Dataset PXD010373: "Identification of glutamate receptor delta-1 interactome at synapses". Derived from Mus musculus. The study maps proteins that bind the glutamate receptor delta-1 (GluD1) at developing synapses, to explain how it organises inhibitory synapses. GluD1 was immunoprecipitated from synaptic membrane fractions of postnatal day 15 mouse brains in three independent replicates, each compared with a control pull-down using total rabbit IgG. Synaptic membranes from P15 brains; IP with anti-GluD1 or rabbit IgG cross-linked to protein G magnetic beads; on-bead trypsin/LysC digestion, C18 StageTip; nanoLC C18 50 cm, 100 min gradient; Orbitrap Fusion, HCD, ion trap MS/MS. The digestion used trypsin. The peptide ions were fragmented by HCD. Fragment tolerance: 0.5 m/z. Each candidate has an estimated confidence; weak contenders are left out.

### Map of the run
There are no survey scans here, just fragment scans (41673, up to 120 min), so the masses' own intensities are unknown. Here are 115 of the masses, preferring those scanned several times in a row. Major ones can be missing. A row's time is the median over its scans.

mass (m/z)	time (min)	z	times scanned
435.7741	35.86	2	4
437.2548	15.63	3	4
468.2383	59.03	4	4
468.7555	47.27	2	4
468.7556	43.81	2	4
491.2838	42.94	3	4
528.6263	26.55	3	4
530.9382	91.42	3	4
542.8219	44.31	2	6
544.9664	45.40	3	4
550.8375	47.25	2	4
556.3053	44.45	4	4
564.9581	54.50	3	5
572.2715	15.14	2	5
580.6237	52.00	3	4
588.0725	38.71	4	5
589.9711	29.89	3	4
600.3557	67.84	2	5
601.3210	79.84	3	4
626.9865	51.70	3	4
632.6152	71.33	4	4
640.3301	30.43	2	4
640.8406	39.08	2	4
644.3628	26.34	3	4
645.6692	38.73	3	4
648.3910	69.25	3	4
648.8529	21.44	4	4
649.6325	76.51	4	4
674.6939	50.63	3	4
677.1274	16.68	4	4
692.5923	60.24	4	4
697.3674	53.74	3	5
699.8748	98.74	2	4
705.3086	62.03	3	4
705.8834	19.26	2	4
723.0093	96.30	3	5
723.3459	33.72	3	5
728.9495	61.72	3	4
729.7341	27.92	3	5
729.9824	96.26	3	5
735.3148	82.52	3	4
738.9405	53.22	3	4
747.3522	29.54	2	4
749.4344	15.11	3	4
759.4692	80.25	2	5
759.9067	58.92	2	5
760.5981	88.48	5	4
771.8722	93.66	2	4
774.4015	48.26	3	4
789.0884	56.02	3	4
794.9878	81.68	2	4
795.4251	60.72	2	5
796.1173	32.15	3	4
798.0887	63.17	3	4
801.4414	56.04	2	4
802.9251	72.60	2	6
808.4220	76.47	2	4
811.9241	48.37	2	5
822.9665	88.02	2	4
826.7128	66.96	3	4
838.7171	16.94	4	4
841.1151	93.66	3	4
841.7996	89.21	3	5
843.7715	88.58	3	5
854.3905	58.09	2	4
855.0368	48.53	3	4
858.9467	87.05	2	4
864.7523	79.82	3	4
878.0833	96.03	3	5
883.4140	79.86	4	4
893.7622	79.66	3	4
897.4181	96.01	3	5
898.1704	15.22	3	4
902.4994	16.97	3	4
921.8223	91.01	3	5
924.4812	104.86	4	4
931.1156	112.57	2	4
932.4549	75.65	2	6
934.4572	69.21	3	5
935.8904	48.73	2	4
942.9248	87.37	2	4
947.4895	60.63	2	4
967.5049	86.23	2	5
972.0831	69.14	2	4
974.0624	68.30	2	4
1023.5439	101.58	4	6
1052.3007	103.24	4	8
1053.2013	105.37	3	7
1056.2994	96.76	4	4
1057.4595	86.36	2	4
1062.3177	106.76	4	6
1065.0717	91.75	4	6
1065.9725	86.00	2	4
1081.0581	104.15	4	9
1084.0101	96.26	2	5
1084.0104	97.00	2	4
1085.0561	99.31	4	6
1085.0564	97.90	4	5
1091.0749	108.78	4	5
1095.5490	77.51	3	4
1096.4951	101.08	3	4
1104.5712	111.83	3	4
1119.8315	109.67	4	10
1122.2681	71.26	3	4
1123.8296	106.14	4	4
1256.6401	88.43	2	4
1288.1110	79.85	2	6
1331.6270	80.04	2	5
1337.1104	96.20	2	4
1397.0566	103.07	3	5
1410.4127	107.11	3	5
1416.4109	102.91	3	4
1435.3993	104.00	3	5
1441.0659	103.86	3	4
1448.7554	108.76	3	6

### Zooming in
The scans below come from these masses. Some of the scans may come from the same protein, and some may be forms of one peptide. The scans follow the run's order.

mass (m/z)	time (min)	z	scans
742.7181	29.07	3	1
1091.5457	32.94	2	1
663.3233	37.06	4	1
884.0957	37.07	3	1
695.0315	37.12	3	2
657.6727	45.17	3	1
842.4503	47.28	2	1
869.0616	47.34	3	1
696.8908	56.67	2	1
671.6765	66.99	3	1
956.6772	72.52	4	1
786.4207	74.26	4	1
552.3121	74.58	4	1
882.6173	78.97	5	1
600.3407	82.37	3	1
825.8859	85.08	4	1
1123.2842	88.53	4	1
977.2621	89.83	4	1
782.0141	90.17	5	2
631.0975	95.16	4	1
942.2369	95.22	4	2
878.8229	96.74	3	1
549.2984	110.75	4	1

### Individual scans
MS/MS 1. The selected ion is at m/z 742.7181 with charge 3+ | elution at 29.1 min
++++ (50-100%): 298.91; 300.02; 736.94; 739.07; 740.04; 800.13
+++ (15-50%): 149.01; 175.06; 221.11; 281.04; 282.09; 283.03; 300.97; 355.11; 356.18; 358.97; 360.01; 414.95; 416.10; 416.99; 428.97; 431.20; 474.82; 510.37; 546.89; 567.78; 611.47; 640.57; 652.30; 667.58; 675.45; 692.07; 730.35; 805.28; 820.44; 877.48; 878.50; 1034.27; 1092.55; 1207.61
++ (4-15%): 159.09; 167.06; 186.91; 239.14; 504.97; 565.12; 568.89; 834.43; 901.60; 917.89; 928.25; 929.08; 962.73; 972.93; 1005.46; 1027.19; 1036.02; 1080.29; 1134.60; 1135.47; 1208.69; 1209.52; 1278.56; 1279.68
Leading candidate: THRGLSPAQADSQFLENAKR
Estimated probability: 0.99
Assigned peaks: {"175.06": "y1", "730.35": "y6", "877.48": "y7", "1005.46": "y8", "1092.55": "y9", "546.89": "y9++", "1207.61": "y10", "1278.56": "y11", "239.14": "b2", "652.30": "b6", "820.44": "b8", "474.82": "b9++", "510.37": "b10++", "1134.60": "b11", "567.78": "b11++", "675.45": "b13++", "805.28": "b15++", "962.73": "b18++", "221.11": "b2-H2O", "611.47": "b12++ or y17+++", "736.94": "precursor-H2O+++", "878.50": "y7 iso1", "1135.47": "b11 iso1", "1208.69": "y10 iso1", "1279.68": "y11 iso1"}

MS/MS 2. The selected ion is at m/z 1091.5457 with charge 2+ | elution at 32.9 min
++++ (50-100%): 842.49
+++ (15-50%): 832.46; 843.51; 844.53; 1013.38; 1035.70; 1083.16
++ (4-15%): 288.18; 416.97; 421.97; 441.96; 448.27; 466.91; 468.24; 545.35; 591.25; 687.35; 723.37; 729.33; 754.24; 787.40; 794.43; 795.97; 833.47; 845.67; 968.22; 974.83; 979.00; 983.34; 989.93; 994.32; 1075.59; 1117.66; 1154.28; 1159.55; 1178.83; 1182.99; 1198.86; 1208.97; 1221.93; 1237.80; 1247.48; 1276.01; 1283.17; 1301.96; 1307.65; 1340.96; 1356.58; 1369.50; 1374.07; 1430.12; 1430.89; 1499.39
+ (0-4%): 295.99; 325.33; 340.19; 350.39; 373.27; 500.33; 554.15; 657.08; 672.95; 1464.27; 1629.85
Leading candidate: not identified

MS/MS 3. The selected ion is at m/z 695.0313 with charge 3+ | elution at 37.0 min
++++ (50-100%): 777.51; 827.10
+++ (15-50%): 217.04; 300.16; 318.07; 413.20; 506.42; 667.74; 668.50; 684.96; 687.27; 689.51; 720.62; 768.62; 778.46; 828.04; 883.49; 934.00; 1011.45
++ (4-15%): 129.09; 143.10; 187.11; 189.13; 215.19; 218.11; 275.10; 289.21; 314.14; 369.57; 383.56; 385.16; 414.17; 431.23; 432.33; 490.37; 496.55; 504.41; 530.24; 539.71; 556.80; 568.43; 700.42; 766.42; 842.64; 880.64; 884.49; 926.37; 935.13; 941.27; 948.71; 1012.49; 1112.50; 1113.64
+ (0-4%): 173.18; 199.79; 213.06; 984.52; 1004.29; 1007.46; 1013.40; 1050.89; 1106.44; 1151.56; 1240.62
Leading candidate: SETLVNAQQTPLGTPKENR
Estimated probability: 0.98
Assigned peaks: {"289.21": "y2", "1011.45": "y9", "506.42": "y9++", "1112.50": "y10", "556.80": "y10++", "1240.62": "y11", "684.96": "y12++", "720.62": "y13++", "777.51": "y14++", "827.10": "y15++", "883.49": "y16++", "934.00": "y17++", "217.04": "b2", "318.07": "b3", "431.23": "b4", "530.24": "b5", "300.16": "b3-H2O", "413.20": "b4-H2O", "1151.56": "b11-H2O", "189.13": "a2", "687.27": "a7", "414.17": "b4-H2O iso1", "432.33": "b4 iso1", "1012.49": "y9 iso1", "1113.64": "y10 iso1"}

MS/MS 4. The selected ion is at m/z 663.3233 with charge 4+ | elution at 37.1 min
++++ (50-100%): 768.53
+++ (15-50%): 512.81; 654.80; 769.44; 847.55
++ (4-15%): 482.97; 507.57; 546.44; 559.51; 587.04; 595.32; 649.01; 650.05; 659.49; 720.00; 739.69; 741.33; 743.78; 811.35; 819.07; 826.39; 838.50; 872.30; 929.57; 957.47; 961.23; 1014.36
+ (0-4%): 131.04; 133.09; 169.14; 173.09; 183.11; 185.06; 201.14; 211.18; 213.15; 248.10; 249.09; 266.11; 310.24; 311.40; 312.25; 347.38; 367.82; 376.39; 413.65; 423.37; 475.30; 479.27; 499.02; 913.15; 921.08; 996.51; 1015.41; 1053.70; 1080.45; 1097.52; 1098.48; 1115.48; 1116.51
Leading candidate: QHYVLAGGMGTPSEEEPSRPSPAPR
Estimated probability: 0.90
Assigned peaks: {"482.97": "y9++", "720.00": "y13++", "768.53": "y14++", "512.81": "y14+++", "819.07": "y15++", "546.44": "y15+++", "847.55": "y16++", "913.15": "y17++", "266.11": "b2", "826.39": "b8", "957.47": "b9", "479.27": "b9++", "1115.48": "b11", "838.50": "y16-H2O++", "559.51": "y16-H2O+++", "248.10": "b2-H2O", "249.09": "b2-NH3", "1098.48": "b11-NH3", "929.57": "a9"}

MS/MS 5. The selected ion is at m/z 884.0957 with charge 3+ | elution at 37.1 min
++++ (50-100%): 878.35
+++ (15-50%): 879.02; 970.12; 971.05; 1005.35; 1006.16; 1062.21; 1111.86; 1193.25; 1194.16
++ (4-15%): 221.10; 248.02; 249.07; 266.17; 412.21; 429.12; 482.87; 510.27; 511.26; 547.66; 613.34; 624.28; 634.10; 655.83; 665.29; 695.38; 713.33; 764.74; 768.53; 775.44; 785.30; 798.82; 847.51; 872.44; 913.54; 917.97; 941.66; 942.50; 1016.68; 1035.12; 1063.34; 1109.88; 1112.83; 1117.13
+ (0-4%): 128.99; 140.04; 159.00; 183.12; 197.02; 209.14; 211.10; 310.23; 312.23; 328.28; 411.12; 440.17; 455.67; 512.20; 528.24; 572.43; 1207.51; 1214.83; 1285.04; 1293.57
Same neutral mass as scan 4, in a different charge state and at about the same time. Recurring here: that scan's b2, y9++, y14++ and y16++.
Leading candidate: QHYVLAGGMGTPSEEEPSRPSPAPR
Estimated probability: 0.99
Assigned peaks: {"440.17": "y4", "624.28": "y6", "482.87": "y9++", "768.53": "y14++", "847.51": "y16++", "941.66": "y18++", "970.12": "y19++", "1062.21": "y21++", "1111.86": "y22++", "1193.25": "y23++", "266.17": "b2", "429.12": "b3", "528.24": "b4", "248.02": "b2-H2O", "249.07": "b2-NH3", "411.12": "b3-H2O", "412.21": "b3-NH3", "511.26": "b4-NH3", "695.38": "b6-NH3", "613.34": "a5", "878.35": "precursor-H2O+++", "512.20": "b4-NH3 iso1"}

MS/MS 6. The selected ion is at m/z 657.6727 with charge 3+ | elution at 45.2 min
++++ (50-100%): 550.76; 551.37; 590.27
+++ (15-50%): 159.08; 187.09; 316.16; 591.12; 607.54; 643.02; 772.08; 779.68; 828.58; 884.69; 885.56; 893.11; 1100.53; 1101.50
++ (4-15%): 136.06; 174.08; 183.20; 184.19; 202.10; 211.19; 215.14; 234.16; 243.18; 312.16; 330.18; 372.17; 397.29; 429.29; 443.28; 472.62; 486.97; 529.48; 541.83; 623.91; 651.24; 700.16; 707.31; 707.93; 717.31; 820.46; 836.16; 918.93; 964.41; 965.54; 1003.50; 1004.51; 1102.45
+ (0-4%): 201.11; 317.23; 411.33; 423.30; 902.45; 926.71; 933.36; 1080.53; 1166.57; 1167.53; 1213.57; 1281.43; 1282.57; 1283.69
Leading candidate: SVELEEALPPTSADGTARK
Estimated probability: 0.99
Assigned peaks: {"1003.50": "y10", "1100.53": "y11", "550.76": "y11++", "1213.57": "y12", "607.54": "y12++", "643.02": "y13++", "707.31": "y14++", "772.08": "y15++", "828.58": "y16++", "893.11": "y17++", "187.09": "b2", "316.16": "b3", "429.29": "b4", "1166.57": "b11", "541.83": "y11-H2O++", "411.33": "b4-H2O", "159.08": "a2", "1004.51": "y10 iso1", "1101.50": "y11 iso1"}

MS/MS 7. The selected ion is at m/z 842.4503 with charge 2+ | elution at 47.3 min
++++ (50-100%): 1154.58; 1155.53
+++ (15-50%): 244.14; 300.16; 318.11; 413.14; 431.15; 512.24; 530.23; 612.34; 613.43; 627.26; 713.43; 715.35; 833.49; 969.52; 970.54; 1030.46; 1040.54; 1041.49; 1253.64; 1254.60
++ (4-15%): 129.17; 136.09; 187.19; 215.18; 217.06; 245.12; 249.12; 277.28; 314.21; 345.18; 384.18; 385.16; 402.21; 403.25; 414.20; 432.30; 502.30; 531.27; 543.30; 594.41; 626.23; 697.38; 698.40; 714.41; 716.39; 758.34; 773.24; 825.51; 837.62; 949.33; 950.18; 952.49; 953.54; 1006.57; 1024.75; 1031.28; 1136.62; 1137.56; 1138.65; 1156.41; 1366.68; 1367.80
Compared with scan 3, the neutral mass is about 399.19 Da lighter. The peaks in common include that scan's b2, b3, b4 and b5. Shifted by that mass: that scan's y9 to 612.34 (y6 here), y10 to 713.43 (y7 here).
Leading candidate: SETLVNAQQTPLGTPK
Estimated probability: 0.99
Assigned peaks: {"244.14": "y2", "345.18": "y3", "402.21": "y4", "612.34": "y6", "713.43": "y7", "969.52": "y9", "1040.54": "y10", "1154.58": "y11", "1253.64": "y12", "1366.68": "y13", "217.06": "b2", "318.11": "b3", "431.15": "b4", "530.23": "b5", "715.35": "b7", "129.17": "y1-H2O", "384.18": "y4-H2O", "594.41": "y6-H2O", "952.49": "y9-NH3", "1136.62": "y11-H2O", "1137.56": "y11-NH3", "300.16": "b3-H2O", "413.14": "b4-H2O", "512.24": "b5-H2O", "626.23": "b6-H2O", "627.26": "b6-NH3", "697.38": "b7-H2O", "698.40": "b7-NH3", "825.51": "b8-H2O", "953.54": "b9-H2O", "502.30": "a5", "833.49": "precursor-H2O++", "432.30": "b4 iso1", "531.27": "b5 iso1", "613.43": "y6 iso1", "714.41": "y7 iso1", "716.39": "b7 iso1", "970.54": "y9 iso1", "1041.49": "y10 iso1", "1138.65": "y11-NH3 iso1", "1155.53": "y11 iso1", "1254.60": "y12 iso1", "1367.80": "y13 iso1"}

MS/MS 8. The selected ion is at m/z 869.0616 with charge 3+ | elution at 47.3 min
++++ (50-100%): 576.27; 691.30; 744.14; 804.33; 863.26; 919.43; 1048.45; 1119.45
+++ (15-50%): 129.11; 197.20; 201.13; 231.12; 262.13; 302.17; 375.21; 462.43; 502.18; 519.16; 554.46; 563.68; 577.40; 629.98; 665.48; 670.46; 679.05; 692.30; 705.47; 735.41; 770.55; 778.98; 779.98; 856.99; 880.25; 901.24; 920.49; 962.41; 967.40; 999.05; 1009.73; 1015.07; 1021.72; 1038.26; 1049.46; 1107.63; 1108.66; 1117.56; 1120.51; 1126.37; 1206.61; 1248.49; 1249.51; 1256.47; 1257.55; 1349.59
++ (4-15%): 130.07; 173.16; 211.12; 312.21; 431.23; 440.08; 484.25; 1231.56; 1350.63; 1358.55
Leading candidate: LQQHQNMSASMTEAEDLDGGSLSR
Estimated probability: 0.99
Assigned peaks: {"262.13": "y2", "375.21": "y3", "462.43": "y4", "519.16": "y5", "576.27": "y6", "691.30": "y7", "804.33": "y8", "919.43": "y9", "1048.45": "y10", "1119.45": "y11", "1248.49": "y12", "1349.59": "y13", "880.25": "b7", "967.40": "b8", "484.25": "b8++", "563.68": "b10++", "1256.47": "b11", "744.14": "b13++", "901.24": "b16++", "502.18": "y5-NH3", "670.46": "b12-H2O++", "577.40": "y6 iso1", "920.49": "y9 iso1", "1049.46": "y10 iso1", "1120.51": "y11 iso1", "1249.51": "y12 iso1", "1350.63": "y13 iso1"}

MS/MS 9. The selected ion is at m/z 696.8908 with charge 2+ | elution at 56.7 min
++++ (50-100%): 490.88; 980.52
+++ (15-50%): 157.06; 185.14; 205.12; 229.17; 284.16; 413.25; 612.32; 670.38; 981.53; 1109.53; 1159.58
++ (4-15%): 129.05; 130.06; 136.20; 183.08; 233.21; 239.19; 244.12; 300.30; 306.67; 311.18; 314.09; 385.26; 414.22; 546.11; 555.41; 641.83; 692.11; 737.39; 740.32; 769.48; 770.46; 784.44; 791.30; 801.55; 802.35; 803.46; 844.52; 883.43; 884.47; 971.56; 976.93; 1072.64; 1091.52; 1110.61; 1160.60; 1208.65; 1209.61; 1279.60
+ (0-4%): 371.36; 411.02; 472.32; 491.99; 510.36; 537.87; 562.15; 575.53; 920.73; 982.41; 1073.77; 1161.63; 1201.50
Leading candidate: IAVEPVNPSELPK
Estimated probability: 0.99
Assigned peaks: {"244.12": "y2", "670.38": "y6", "784.44": "y7", "883.43": "y8", "980.52": "y9", "490.88": "y9++", "1109.53": "y10", "1208.65": "y11", "1279.60": "y12", "185.14": "b2", "284.16": "b3", "413.25": "b4", "510.36": "b5", "129.05": "y1-H2O", "1091.52": "y10-H2O", "157.06": "a2", "385.26": "a4", "414.22": "b4 iso1", "884.47": "y8 iso1", "981.53": "y9 iso1", "1110.61": "y10 iso1", "1209.61": "y11 iso1"}

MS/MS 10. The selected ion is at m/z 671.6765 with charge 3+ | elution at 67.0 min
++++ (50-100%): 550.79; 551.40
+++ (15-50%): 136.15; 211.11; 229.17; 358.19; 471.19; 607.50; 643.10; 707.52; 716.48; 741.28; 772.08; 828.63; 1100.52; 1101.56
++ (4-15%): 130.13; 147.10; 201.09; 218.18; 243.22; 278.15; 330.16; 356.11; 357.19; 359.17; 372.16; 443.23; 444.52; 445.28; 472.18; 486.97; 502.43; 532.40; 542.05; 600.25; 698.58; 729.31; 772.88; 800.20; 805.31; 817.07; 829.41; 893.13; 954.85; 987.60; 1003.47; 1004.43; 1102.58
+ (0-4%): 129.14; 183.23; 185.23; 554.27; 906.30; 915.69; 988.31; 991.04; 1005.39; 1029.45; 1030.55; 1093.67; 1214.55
Compared with scan 6, the neutral mass is about 42.01 Da heavier. Recurring here: that scan's y11, y11++, y12++, y13++, y14++, y15++, y16++ and y17++. Shifted by that mass: that scan's b2 to 229.17, b3 to 358.19, b4 to 471.19.
Leading candidate: (+42.01)-SVELEEALPPTSADGTARK
Estimated probability: 0.99
Assigned peaks: {"147.10": "y1", "532.40": "y5", "805.31": "y8", "906.30": "y9", "1003.47": "y10", "502.43": "y10++", "1100.52": "y11", "550.79": "y11++", "607.50": "y12++", "643.10": "y13++", "707.52": "y14++", "772.08": "y15++", "828.63": "y16++", "893.13": "y17++", "229.17": "b2", "358.19": "b3", "471.19": "b4", "600.25": "b5", "729.31": "b6", "800.20": "b7", "554.27": "b10++", "741.28": "b14++", "129.14": "y1-H2O", "211.11": "b2-H2O", "201.09": "a2", "330.16": "a3", "443.23": "a4", "130.13": "b1 or y1-NH3", "359.17": "b3 iso1", "472.18": "b4 iso1", "1004.43": "y10 iso1", "1101.56": "y11 iso1"}

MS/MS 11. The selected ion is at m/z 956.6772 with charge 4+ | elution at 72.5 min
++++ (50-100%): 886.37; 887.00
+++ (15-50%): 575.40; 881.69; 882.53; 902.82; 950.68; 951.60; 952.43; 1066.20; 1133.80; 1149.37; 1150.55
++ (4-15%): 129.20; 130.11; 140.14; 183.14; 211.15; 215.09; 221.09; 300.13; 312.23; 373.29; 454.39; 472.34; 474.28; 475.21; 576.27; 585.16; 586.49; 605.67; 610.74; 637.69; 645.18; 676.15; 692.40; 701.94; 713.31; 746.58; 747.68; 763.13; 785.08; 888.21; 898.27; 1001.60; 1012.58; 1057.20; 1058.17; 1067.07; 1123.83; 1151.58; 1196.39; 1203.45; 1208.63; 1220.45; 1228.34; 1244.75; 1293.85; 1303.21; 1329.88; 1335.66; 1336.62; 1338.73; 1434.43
Leading candidate: VDTGVILEEGELKDDGEDSEMQVDAPSDSSAMAQQK
Estimated probability: 0.90
Assigned peaks: {"474.28": "y4", "1149.37": "y11", "575.40": "y11++", "1220.45": "y12", "610.74": "y12++", "1335.66": "y13", "215.09": "b2", "373.29": "b4", "472.34": "b5", "585.16": "b6", "692.40": "b13++", "1001.60": "b19++", "1066.20": "b20++", "130.11": "y1-NH3", "1203.45": "y12-NH3", "454.39": "b5-H2O", "1057.20": "b20-H2O++", "952.43": "precursor-H2O++++", "1150.55": "y11 iso1", "1336.62": "y13 iso1"}

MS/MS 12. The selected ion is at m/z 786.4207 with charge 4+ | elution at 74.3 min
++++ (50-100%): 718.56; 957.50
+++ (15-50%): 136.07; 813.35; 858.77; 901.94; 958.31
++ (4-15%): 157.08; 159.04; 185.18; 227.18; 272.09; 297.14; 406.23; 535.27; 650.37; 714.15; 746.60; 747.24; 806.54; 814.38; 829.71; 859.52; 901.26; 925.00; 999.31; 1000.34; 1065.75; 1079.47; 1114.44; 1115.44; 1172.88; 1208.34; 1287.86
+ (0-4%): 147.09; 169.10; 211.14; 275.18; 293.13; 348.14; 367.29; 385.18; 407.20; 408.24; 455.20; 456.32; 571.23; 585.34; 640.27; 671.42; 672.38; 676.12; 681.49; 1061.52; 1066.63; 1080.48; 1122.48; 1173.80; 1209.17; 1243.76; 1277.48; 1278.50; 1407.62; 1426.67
Leading candidate: no reliable match

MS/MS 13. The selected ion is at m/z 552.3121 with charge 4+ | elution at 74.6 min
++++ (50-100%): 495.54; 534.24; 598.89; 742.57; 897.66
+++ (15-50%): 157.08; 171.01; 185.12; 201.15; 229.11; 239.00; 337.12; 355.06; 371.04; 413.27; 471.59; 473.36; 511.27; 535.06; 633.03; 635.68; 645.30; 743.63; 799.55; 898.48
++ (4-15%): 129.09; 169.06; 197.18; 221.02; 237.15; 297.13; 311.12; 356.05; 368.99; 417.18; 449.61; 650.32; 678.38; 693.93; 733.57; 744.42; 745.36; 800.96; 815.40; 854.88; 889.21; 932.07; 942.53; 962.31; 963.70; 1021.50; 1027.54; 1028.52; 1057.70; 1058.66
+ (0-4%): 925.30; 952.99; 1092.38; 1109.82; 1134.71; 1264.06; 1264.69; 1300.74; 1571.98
Against scan 9, the neutral mass is about 813.45 Da heavier. The peaks in common include that scan's b2 and b4. Shifted by that mass, divided by the ion's charge: that scan's y2 to 1057.70 (y9 here), y9++ to 897.66 (y16++ here).
Leading candidate: IAVEPVNPSELPKMLDGLRK
Estimated probability: 0.99
Assigned peaks: {"473.36": "y4", "237.15": "y4++", "1057.70": "y9", "650.32": "y11++", "693.93": "y12++", "742.57": "y13++", "495.54": "y13+++", "799.55": "y14++", "897.66": "y16++", "598.89": "y16+++", "962.31": "y17++", "185.12": "b2", "413.27": "b4", "129.09": "y1-H2O", "815.40": "y7-NH3", "942.53": "y8-H2O", "733.57": "y13-H2O++", "800.96": "b15-H2O++", "1021.50": "b19-H2O++", "157.08": "a2"}

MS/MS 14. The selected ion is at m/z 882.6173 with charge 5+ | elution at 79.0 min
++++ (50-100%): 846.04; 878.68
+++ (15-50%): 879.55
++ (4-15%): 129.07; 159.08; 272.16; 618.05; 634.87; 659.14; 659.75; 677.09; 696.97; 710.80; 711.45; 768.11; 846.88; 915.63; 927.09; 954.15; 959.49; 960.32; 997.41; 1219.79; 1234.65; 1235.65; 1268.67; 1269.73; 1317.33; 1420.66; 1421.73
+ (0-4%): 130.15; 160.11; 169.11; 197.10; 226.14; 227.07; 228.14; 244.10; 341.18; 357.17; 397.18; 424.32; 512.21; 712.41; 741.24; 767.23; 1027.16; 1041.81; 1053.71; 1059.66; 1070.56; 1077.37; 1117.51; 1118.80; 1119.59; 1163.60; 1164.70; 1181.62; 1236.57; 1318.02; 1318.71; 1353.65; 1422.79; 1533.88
Leading candidate: KVPVPEGLDLDAWINEPPSDSES(+79.97)EDEKPKAIFHEEEPR
Estimated probability: 0.35
Alternatives: KVPVPEGLDLDAWINEPPSDS(+79.97)ESEDEKPKAIFHEEEPR [0.30]; KVPVPEGLDLDAWINEPPS(+79.97)DSESEDEKPKAIFHEEEPR [0.15]
The site of the modification is ambiguous.
Assigned peaks (first sequence): {"272.16": "y2", "659.14": "y5", "677.09": "y11++", "1268.67": "y21++", "1317.33": "y22++", "878.68": "y22+++", "959.49": "y24+++", "997.41": "y25+++", "228.14": "b2", "424.32": "b4", "1163.60": "b11", "1234.65": "b12", "618.05": "b12++", "1420.66": "b13", "710.80": "b13++", "1533.88": "b14", "915.63": "y23-H2O+++", "846.04": "y21+++ or y22-H3PO4+++", "159.08": "immonium W", "1235.65": "b12 iso1", "1421.73": "b13 iso1"}

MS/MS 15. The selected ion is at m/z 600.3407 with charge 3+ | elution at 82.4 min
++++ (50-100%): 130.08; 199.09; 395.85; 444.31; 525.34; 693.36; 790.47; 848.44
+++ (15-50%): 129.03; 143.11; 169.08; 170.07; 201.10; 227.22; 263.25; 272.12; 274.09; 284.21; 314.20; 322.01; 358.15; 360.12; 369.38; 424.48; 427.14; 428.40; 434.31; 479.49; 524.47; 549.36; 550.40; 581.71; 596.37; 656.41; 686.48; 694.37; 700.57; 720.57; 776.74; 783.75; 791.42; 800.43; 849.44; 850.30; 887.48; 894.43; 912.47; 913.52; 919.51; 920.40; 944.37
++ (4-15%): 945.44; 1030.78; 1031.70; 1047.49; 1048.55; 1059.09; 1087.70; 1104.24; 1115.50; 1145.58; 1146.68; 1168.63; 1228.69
Leading candidate: LLAELDLSGPPPAPGVPR
Estimated probability: 0.99
Assigned peaks: {"272.12": "y2", "525.34": "y5", "263.25": "y5++", "596.37": "y6", "693.36": "y7", "790.47": "y8", "395.85": "y8++", "887.48": "y9", "444.31": "y9++", "944.37": "y10", "227.22": "b2", "427.14": "b4", "912.47": "b9", "686.48": "b14++", "894.43": "b9-H2O", "199.09": "a2", "428.40": "b8++ or y4", "694.37": "y7 iso1", "791.42": "y8 iso1", "913.52": "b9 iso1", "945.44": "y10 iso1"}

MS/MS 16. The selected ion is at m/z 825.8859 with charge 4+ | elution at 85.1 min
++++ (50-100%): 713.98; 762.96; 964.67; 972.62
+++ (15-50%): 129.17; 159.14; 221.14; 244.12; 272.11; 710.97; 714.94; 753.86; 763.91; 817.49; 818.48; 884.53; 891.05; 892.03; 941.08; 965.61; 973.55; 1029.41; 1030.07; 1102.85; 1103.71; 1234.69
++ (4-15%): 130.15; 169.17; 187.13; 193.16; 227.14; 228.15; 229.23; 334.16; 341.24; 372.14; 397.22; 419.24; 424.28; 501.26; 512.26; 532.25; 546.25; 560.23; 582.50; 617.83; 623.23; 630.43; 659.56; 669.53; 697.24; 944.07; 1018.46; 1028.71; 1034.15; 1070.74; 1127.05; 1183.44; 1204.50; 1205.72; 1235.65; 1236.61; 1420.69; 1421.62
Leading candidate: KVPVPEGLDLDAWINEPPSDSES(+79.97)EDEKPK
Estimated probability: 0.45
Alternatives: KVPVPEGLDLDAWINEPPSDS(+79.97)ESEDEKPK [0.35]; KVPVPEGLDLDAWINEPPS(+79.97)DSESEDEKPK [0.10]
The site of the modification is ambiguous.
Assigned peaks (first sequence): {"244.12": "y2", "372.14": "y3", "187.13": "y3++", "501.26": "y4", "762.96": "y13++", "884.53": "y15++", "941.08": "y16++", "1034.15": "y17++", "1127.05": "y19++", "1183.44": "y20++", "228.15": "b2", "424.28": "b4", "582.50": "b11++", "1234.69": "b12", "617.83": "b12++", "1420.69": "b13", "710.97": "b13++", "1029.41": "b19++", "129.17": "y1-H2O", "227.14": "y2-NH3", "818.48": "y14-H2O++", "159.14": "immonium W", "1235.65": "b12 iso1", "1421.62": "b13 iso1"}

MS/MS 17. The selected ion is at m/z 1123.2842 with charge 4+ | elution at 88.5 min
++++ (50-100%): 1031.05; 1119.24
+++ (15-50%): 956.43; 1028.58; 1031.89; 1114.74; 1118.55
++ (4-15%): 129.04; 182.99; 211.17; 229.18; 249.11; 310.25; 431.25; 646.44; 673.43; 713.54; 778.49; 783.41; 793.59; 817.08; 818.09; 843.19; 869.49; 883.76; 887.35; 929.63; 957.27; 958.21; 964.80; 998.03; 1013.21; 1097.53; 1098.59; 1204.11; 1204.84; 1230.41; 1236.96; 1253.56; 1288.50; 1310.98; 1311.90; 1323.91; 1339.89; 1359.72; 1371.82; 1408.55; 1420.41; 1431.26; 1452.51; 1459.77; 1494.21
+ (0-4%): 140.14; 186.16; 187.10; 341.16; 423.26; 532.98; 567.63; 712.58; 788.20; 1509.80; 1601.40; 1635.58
Leading candidate: not identified

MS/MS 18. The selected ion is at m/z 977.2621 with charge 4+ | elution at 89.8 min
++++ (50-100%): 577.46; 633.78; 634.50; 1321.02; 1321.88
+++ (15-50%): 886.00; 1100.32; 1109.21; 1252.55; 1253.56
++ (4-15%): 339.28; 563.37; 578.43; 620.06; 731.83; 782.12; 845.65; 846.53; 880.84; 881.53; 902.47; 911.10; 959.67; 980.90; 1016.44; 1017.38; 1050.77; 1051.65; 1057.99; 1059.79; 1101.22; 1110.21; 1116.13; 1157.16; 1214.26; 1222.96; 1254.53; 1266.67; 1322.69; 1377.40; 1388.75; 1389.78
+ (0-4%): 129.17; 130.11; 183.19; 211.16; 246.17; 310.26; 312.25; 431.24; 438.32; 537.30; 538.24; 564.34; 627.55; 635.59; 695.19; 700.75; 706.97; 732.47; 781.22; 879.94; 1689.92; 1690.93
Leading candidate: RYQDAPGVEHIPVVQIDLSVPLKVPGMPMSDQYVK
Estimated probability: 0.99
Assigned peaks: {"246.17": "y2", "537.30": "y4", "1252.55": "y11", "1222.96": "y22++", "1321.02": "y24++", "1377.40": "y25++", "563.37": "b4", "1016.44": "b9", "577.46": "b10++", "1266.67": "b11", "633.78": "b11++", "959.67": "b17++", "1059.79": "b19++", "620.06": "y17-H2O+++", "845.65": "b15++ or y15++", "1100.32": "b20-H2O++ or y20-H2O++", "1109.21": "y20++ or b20++", "564.34": "b4 iso1", "1017.38": "b9 iso1", "1253.56": "y11 iso1"}

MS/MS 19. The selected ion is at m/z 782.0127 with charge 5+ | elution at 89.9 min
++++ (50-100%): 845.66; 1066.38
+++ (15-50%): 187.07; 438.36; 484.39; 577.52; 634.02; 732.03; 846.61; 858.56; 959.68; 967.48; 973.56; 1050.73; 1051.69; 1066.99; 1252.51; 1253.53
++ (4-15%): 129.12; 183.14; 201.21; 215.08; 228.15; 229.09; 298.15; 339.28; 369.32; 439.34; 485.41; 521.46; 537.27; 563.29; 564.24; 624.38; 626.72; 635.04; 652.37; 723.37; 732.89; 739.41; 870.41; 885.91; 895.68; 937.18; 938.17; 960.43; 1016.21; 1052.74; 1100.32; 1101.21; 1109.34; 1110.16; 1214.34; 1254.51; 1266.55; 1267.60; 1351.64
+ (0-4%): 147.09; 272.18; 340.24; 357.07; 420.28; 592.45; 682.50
The same neutral mass as scan 18, at another charge and at about the same time. Shared peaks include that scan's b4, b10++, b11, b17++, y4 and y11.
Leading candidate: RYQDAPGVEHIPVVQIDLSVPLKVPGMPMSDQYVK
Estimated probability: 0.99
Assigned peaks: {"147.09": "y1", "537.27": "y4", "652.37": "y5", "739.41": "y6", "967.48": "y8", "484.39": "y8++", "1252.51": "y11", "626.72": "y11++", "1351.64": "y12", "563.29": "b4", "577.52": "b10++", "1266.55": "b11", "682.50": "b12++", "732.03": "b13++", "959.68": "b17++", "1016.21": "b18++", "937.18": "b26+++", "228.15": "y2-H2O", "229.09": "y2-NH3", "420.28": "a3", "129.12": "a1 or y1-H2O", "634.02": "b11++ or b5", "845.66": "b15++ or y15++", "1050.73": "b19-H2O++ or b29-H2O+++", "1100.32": "b20-H2O++ or y20-H2O++", "1109.34": "b20++ or y20++", "1253.53": "y11 iso1", "1267.60": "b11 iso1"}

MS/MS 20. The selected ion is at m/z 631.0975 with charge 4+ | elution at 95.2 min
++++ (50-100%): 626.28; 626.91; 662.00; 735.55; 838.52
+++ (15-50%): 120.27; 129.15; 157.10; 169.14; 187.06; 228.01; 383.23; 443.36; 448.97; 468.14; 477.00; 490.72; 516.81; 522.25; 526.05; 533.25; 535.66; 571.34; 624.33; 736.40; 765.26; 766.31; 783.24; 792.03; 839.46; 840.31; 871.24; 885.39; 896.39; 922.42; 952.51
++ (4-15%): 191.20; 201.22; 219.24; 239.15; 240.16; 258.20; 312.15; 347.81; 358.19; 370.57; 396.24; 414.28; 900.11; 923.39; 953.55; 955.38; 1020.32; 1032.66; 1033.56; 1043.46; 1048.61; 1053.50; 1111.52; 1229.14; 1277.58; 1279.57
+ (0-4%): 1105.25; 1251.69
Leading candidate: GVPVAEEVSALFAGELNPVAPKAQK
Estimated probability: 0.90
Assigned peaks: {"571.34": "y5", "838.52": "y8", "952.51": "y9", "477.00": "y9++", "1251.69": "y12", "626.28": "y12++", "662.00": "y13++", "735.55": "y14++", "490.72": "y14+++", "792.03": "y15++", "871.24": "y17++", "157.10": "b2", "258.20": "y2-NH3", "624.33": "y6-H2O", "1048.61": "y10-NH3", "396.24": "a5", "129.15": "a2 or y1-H2O", "120.27": "immonium F", "839.46": "y8 iso1", "953.55": "y9 iso1"}

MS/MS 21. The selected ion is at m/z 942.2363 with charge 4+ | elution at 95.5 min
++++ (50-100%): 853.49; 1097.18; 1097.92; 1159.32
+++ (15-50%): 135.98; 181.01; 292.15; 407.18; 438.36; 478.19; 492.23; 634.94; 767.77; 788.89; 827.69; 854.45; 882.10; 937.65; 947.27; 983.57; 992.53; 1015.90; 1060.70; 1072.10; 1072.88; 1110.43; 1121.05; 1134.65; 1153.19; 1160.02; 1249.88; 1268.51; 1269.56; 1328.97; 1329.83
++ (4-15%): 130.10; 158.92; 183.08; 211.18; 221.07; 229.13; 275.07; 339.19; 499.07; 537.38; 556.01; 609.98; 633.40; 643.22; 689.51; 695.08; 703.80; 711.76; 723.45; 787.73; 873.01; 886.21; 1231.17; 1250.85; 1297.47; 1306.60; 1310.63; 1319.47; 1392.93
Leading candidate: YQDAPGVEHIPVVQIDLSVPLKVPGMPM(+15.99)SDQYVK
Estimated probability: 0.90
Assigned peaks: {"537.38": "y4", "983.57": "y8", "492.23": "y8++", "1268.51": "y11", "634.94": "y11++", "853.49": "y15++", "1060.70": "y19++", "1328.97": "y24++", "1097.18": "y30+++", "1121.05": "y31+++", "1159.32": "y32+++", "292.15": "b2", "407.18": "b3", "478.19": "b4", "1110.43": "b10", "556.01": "b10++", "1306.60": "b12", "1249.88": "b23++", "130.10": "y1-NH3", "229.13": "y2-NH3", "275.07": "b2-NH3", "135.98": "immonium Y", "1269.56": "y11 iso1"}

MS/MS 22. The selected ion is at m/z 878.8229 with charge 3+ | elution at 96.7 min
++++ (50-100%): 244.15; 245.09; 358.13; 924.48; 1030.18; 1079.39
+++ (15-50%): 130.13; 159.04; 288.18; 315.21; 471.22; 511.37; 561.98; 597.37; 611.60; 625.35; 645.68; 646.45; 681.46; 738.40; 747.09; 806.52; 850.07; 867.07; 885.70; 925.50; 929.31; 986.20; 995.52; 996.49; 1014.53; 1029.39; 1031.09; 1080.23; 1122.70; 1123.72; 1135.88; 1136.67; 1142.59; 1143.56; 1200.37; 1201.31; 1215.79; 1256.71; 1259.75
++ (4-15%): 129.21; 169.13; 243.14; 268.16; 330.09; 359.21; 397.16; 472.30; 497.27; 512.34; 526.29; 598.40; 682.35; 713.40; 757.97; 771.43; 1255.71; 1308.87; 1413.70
Leading candidate: LQAKGVPVAEEVSALFAGELNPVAPK
Estimated probability: 0.99
Assigned peaks: {"244.15": "y2", "315.21": "y3", "511.37": "y5", "625.35": "y6", "738.40": "y7", "924.48": "y9", "995.52": "y10", "1142.59": "y11", "1255.71": "y12", "1413.70": "y14", "597.37": "b6", "497.27": "b10++", "1122.70": "b11", "561.98": "b11++", "611.60": "b12++", "747.09": "b15++", "130.13": "y1-NH3", "681.46": "b14-H2O++", "397.16": "b8++ or y4-NH3", "512.34": "y5 iso1", "598.40": "b6 iso1", "925.50": "y9 iso1", "996.49": "y10 iso1", "1143.56": "y11 iso1"}

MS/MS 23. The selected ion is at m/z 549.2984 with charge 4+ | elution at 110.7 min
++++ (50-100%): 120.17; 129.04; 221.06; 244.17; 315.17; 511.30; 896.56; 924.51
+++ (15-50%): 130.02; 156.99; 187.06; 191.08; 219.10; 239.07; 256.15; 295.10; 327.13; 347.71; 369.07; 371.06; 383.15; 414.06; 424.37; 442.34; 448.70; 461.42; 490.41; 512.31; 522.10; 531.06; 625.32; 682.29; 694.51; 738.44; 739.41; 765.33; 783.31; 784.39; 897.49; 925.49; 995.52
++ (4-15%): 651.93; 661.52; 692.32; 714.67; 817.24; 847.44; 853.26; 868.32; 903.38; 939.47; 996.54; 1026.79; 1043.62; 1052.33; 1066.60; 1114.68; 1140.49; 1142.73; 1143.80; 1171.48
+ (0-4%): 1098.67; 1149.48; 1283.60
Relative to scan 20, this peptide measures about 327.20 Da lighter. The peaks in common include that scan's b2. Shifted by that mass: scan 20's y5 to 244.17 (y2 here), y8 to 511.30 (y5 here), y9 to 625.32 (y6 here), y12 to 924.51 (y9 here).
Leading candidate: GVPVAEEVSALFAGELNPVAPK
Estimated probability: 0.99
Assigned peaks: {"244.17": "y2", "315.17": "y3", "511.30": "y5", "256.15": "y5++", "625.32": "y6", "738.44": "y7", "924.51": "y9", "995.52": "y10", "1142.73": "y11", "156.99": "b2", "424.37": "b5", "682.29": "b7", "868.32": "b9", "939.47": "b10", "129.04": "a2 or y1-H2O", "120.17": "immonium F", "512.31": "y5 iso1", "925.49": "y9 iso1", "996.54": "y10 iso1", "1143.80": "y11 iso1"}

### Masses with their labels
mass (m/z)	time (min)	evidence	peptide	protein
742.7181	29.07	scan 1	THRGLSPAQADSQFLENAKR	Epb41l2
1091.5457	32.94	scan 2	unassigned	-
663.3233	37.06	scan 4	QHYVLAGGMGTPSEEEPSRPSPAPR	Hip1r
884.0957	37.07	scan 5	QHYVLAGGMGTPSEEEPSRPSPAPR	Hip1r
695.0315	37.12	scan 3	SETLVNAQQTPLGTPKENR	Palm
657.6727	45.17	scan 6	SVELEEALPPTSADGTARK	H1f10
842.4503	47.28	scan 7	SETLVNAQQTPLGTPK	Palm
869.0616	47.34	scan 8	LQQHQNMSASMTEAEDLDGGSLSR	a variant or close relative of Exoc1
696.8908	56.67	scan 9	IAVEPVNPSELPK	Eftud2
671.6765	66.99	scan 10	(+42.01)-SVELEEALPPTSADGTARK	H1f10
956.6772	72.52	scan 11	VDTGVILEEGELKDDGEDSEMQVDAPSDSSAMAQQK	Cpsf2
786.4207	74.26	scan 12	unassigned	-
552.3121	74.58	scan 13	IAVEPVNPSELPKMLDGLRK	Eftud2
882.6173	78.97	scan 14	KVPVPEGLDLDAWINEPPSDSES(+79.97)EDEKPKAIFHEEEPR (site uncertain)	Ap3d1
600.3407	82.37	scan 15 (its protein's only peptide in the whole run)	LLAELDLSGPPPAPGVPR	Rem2 (rests on one peptide)
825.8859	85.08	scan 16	KVPVPEGLDLDAWINEPPSDSES(+79.97)EDEKPK (site uncertain)	Ap3d1
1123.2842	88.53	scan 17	unassigned	-
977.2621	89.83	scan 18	RYQDAPGVEHIPVVQIDLSVPLKVPGMPMSDQYVK	Ap3d1
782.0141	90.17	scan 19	RYQDAPGVEHIPVVQIDLSVPLKVPGMPMSDQYVK	Ap3d1
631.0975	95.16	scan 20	GVPVAEEVSALFAGELNPVAPKAQK	Ap3d1
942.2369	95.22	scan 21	YQDAPGVEHIPVVQIDLSVPLKVPGMPM(+15.99)SDQYVK	Ap3d1
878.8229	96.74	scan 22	LQAKGVPVAEEVSALFAGELNPVAPK	Ap3d1
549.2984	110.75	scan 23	GVPVAEEVSALFAGELNPVAPK	Ap3d1

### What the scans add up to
- Scans 3 and 7: 2 peptides of Paralemmin-1 (Palm, Q9Z0P4). These scans cover residues 132-150 of its 383 residues.
- Scans 9 and 13: 2 peptides of 116 kDa U5 small nuclear ribonucleoprotein component (Eftud2, O08810). These scans cover residues 589-608 of its 971 residues.
- Scans 14, 16, 18, 19, 20, 21, 22 and 23: 7 peptides of AP-3 complex subunit delta-1 (Ap3d1, O54774). These scans cover residues 585-651 and 692-726 of its 1199 residues.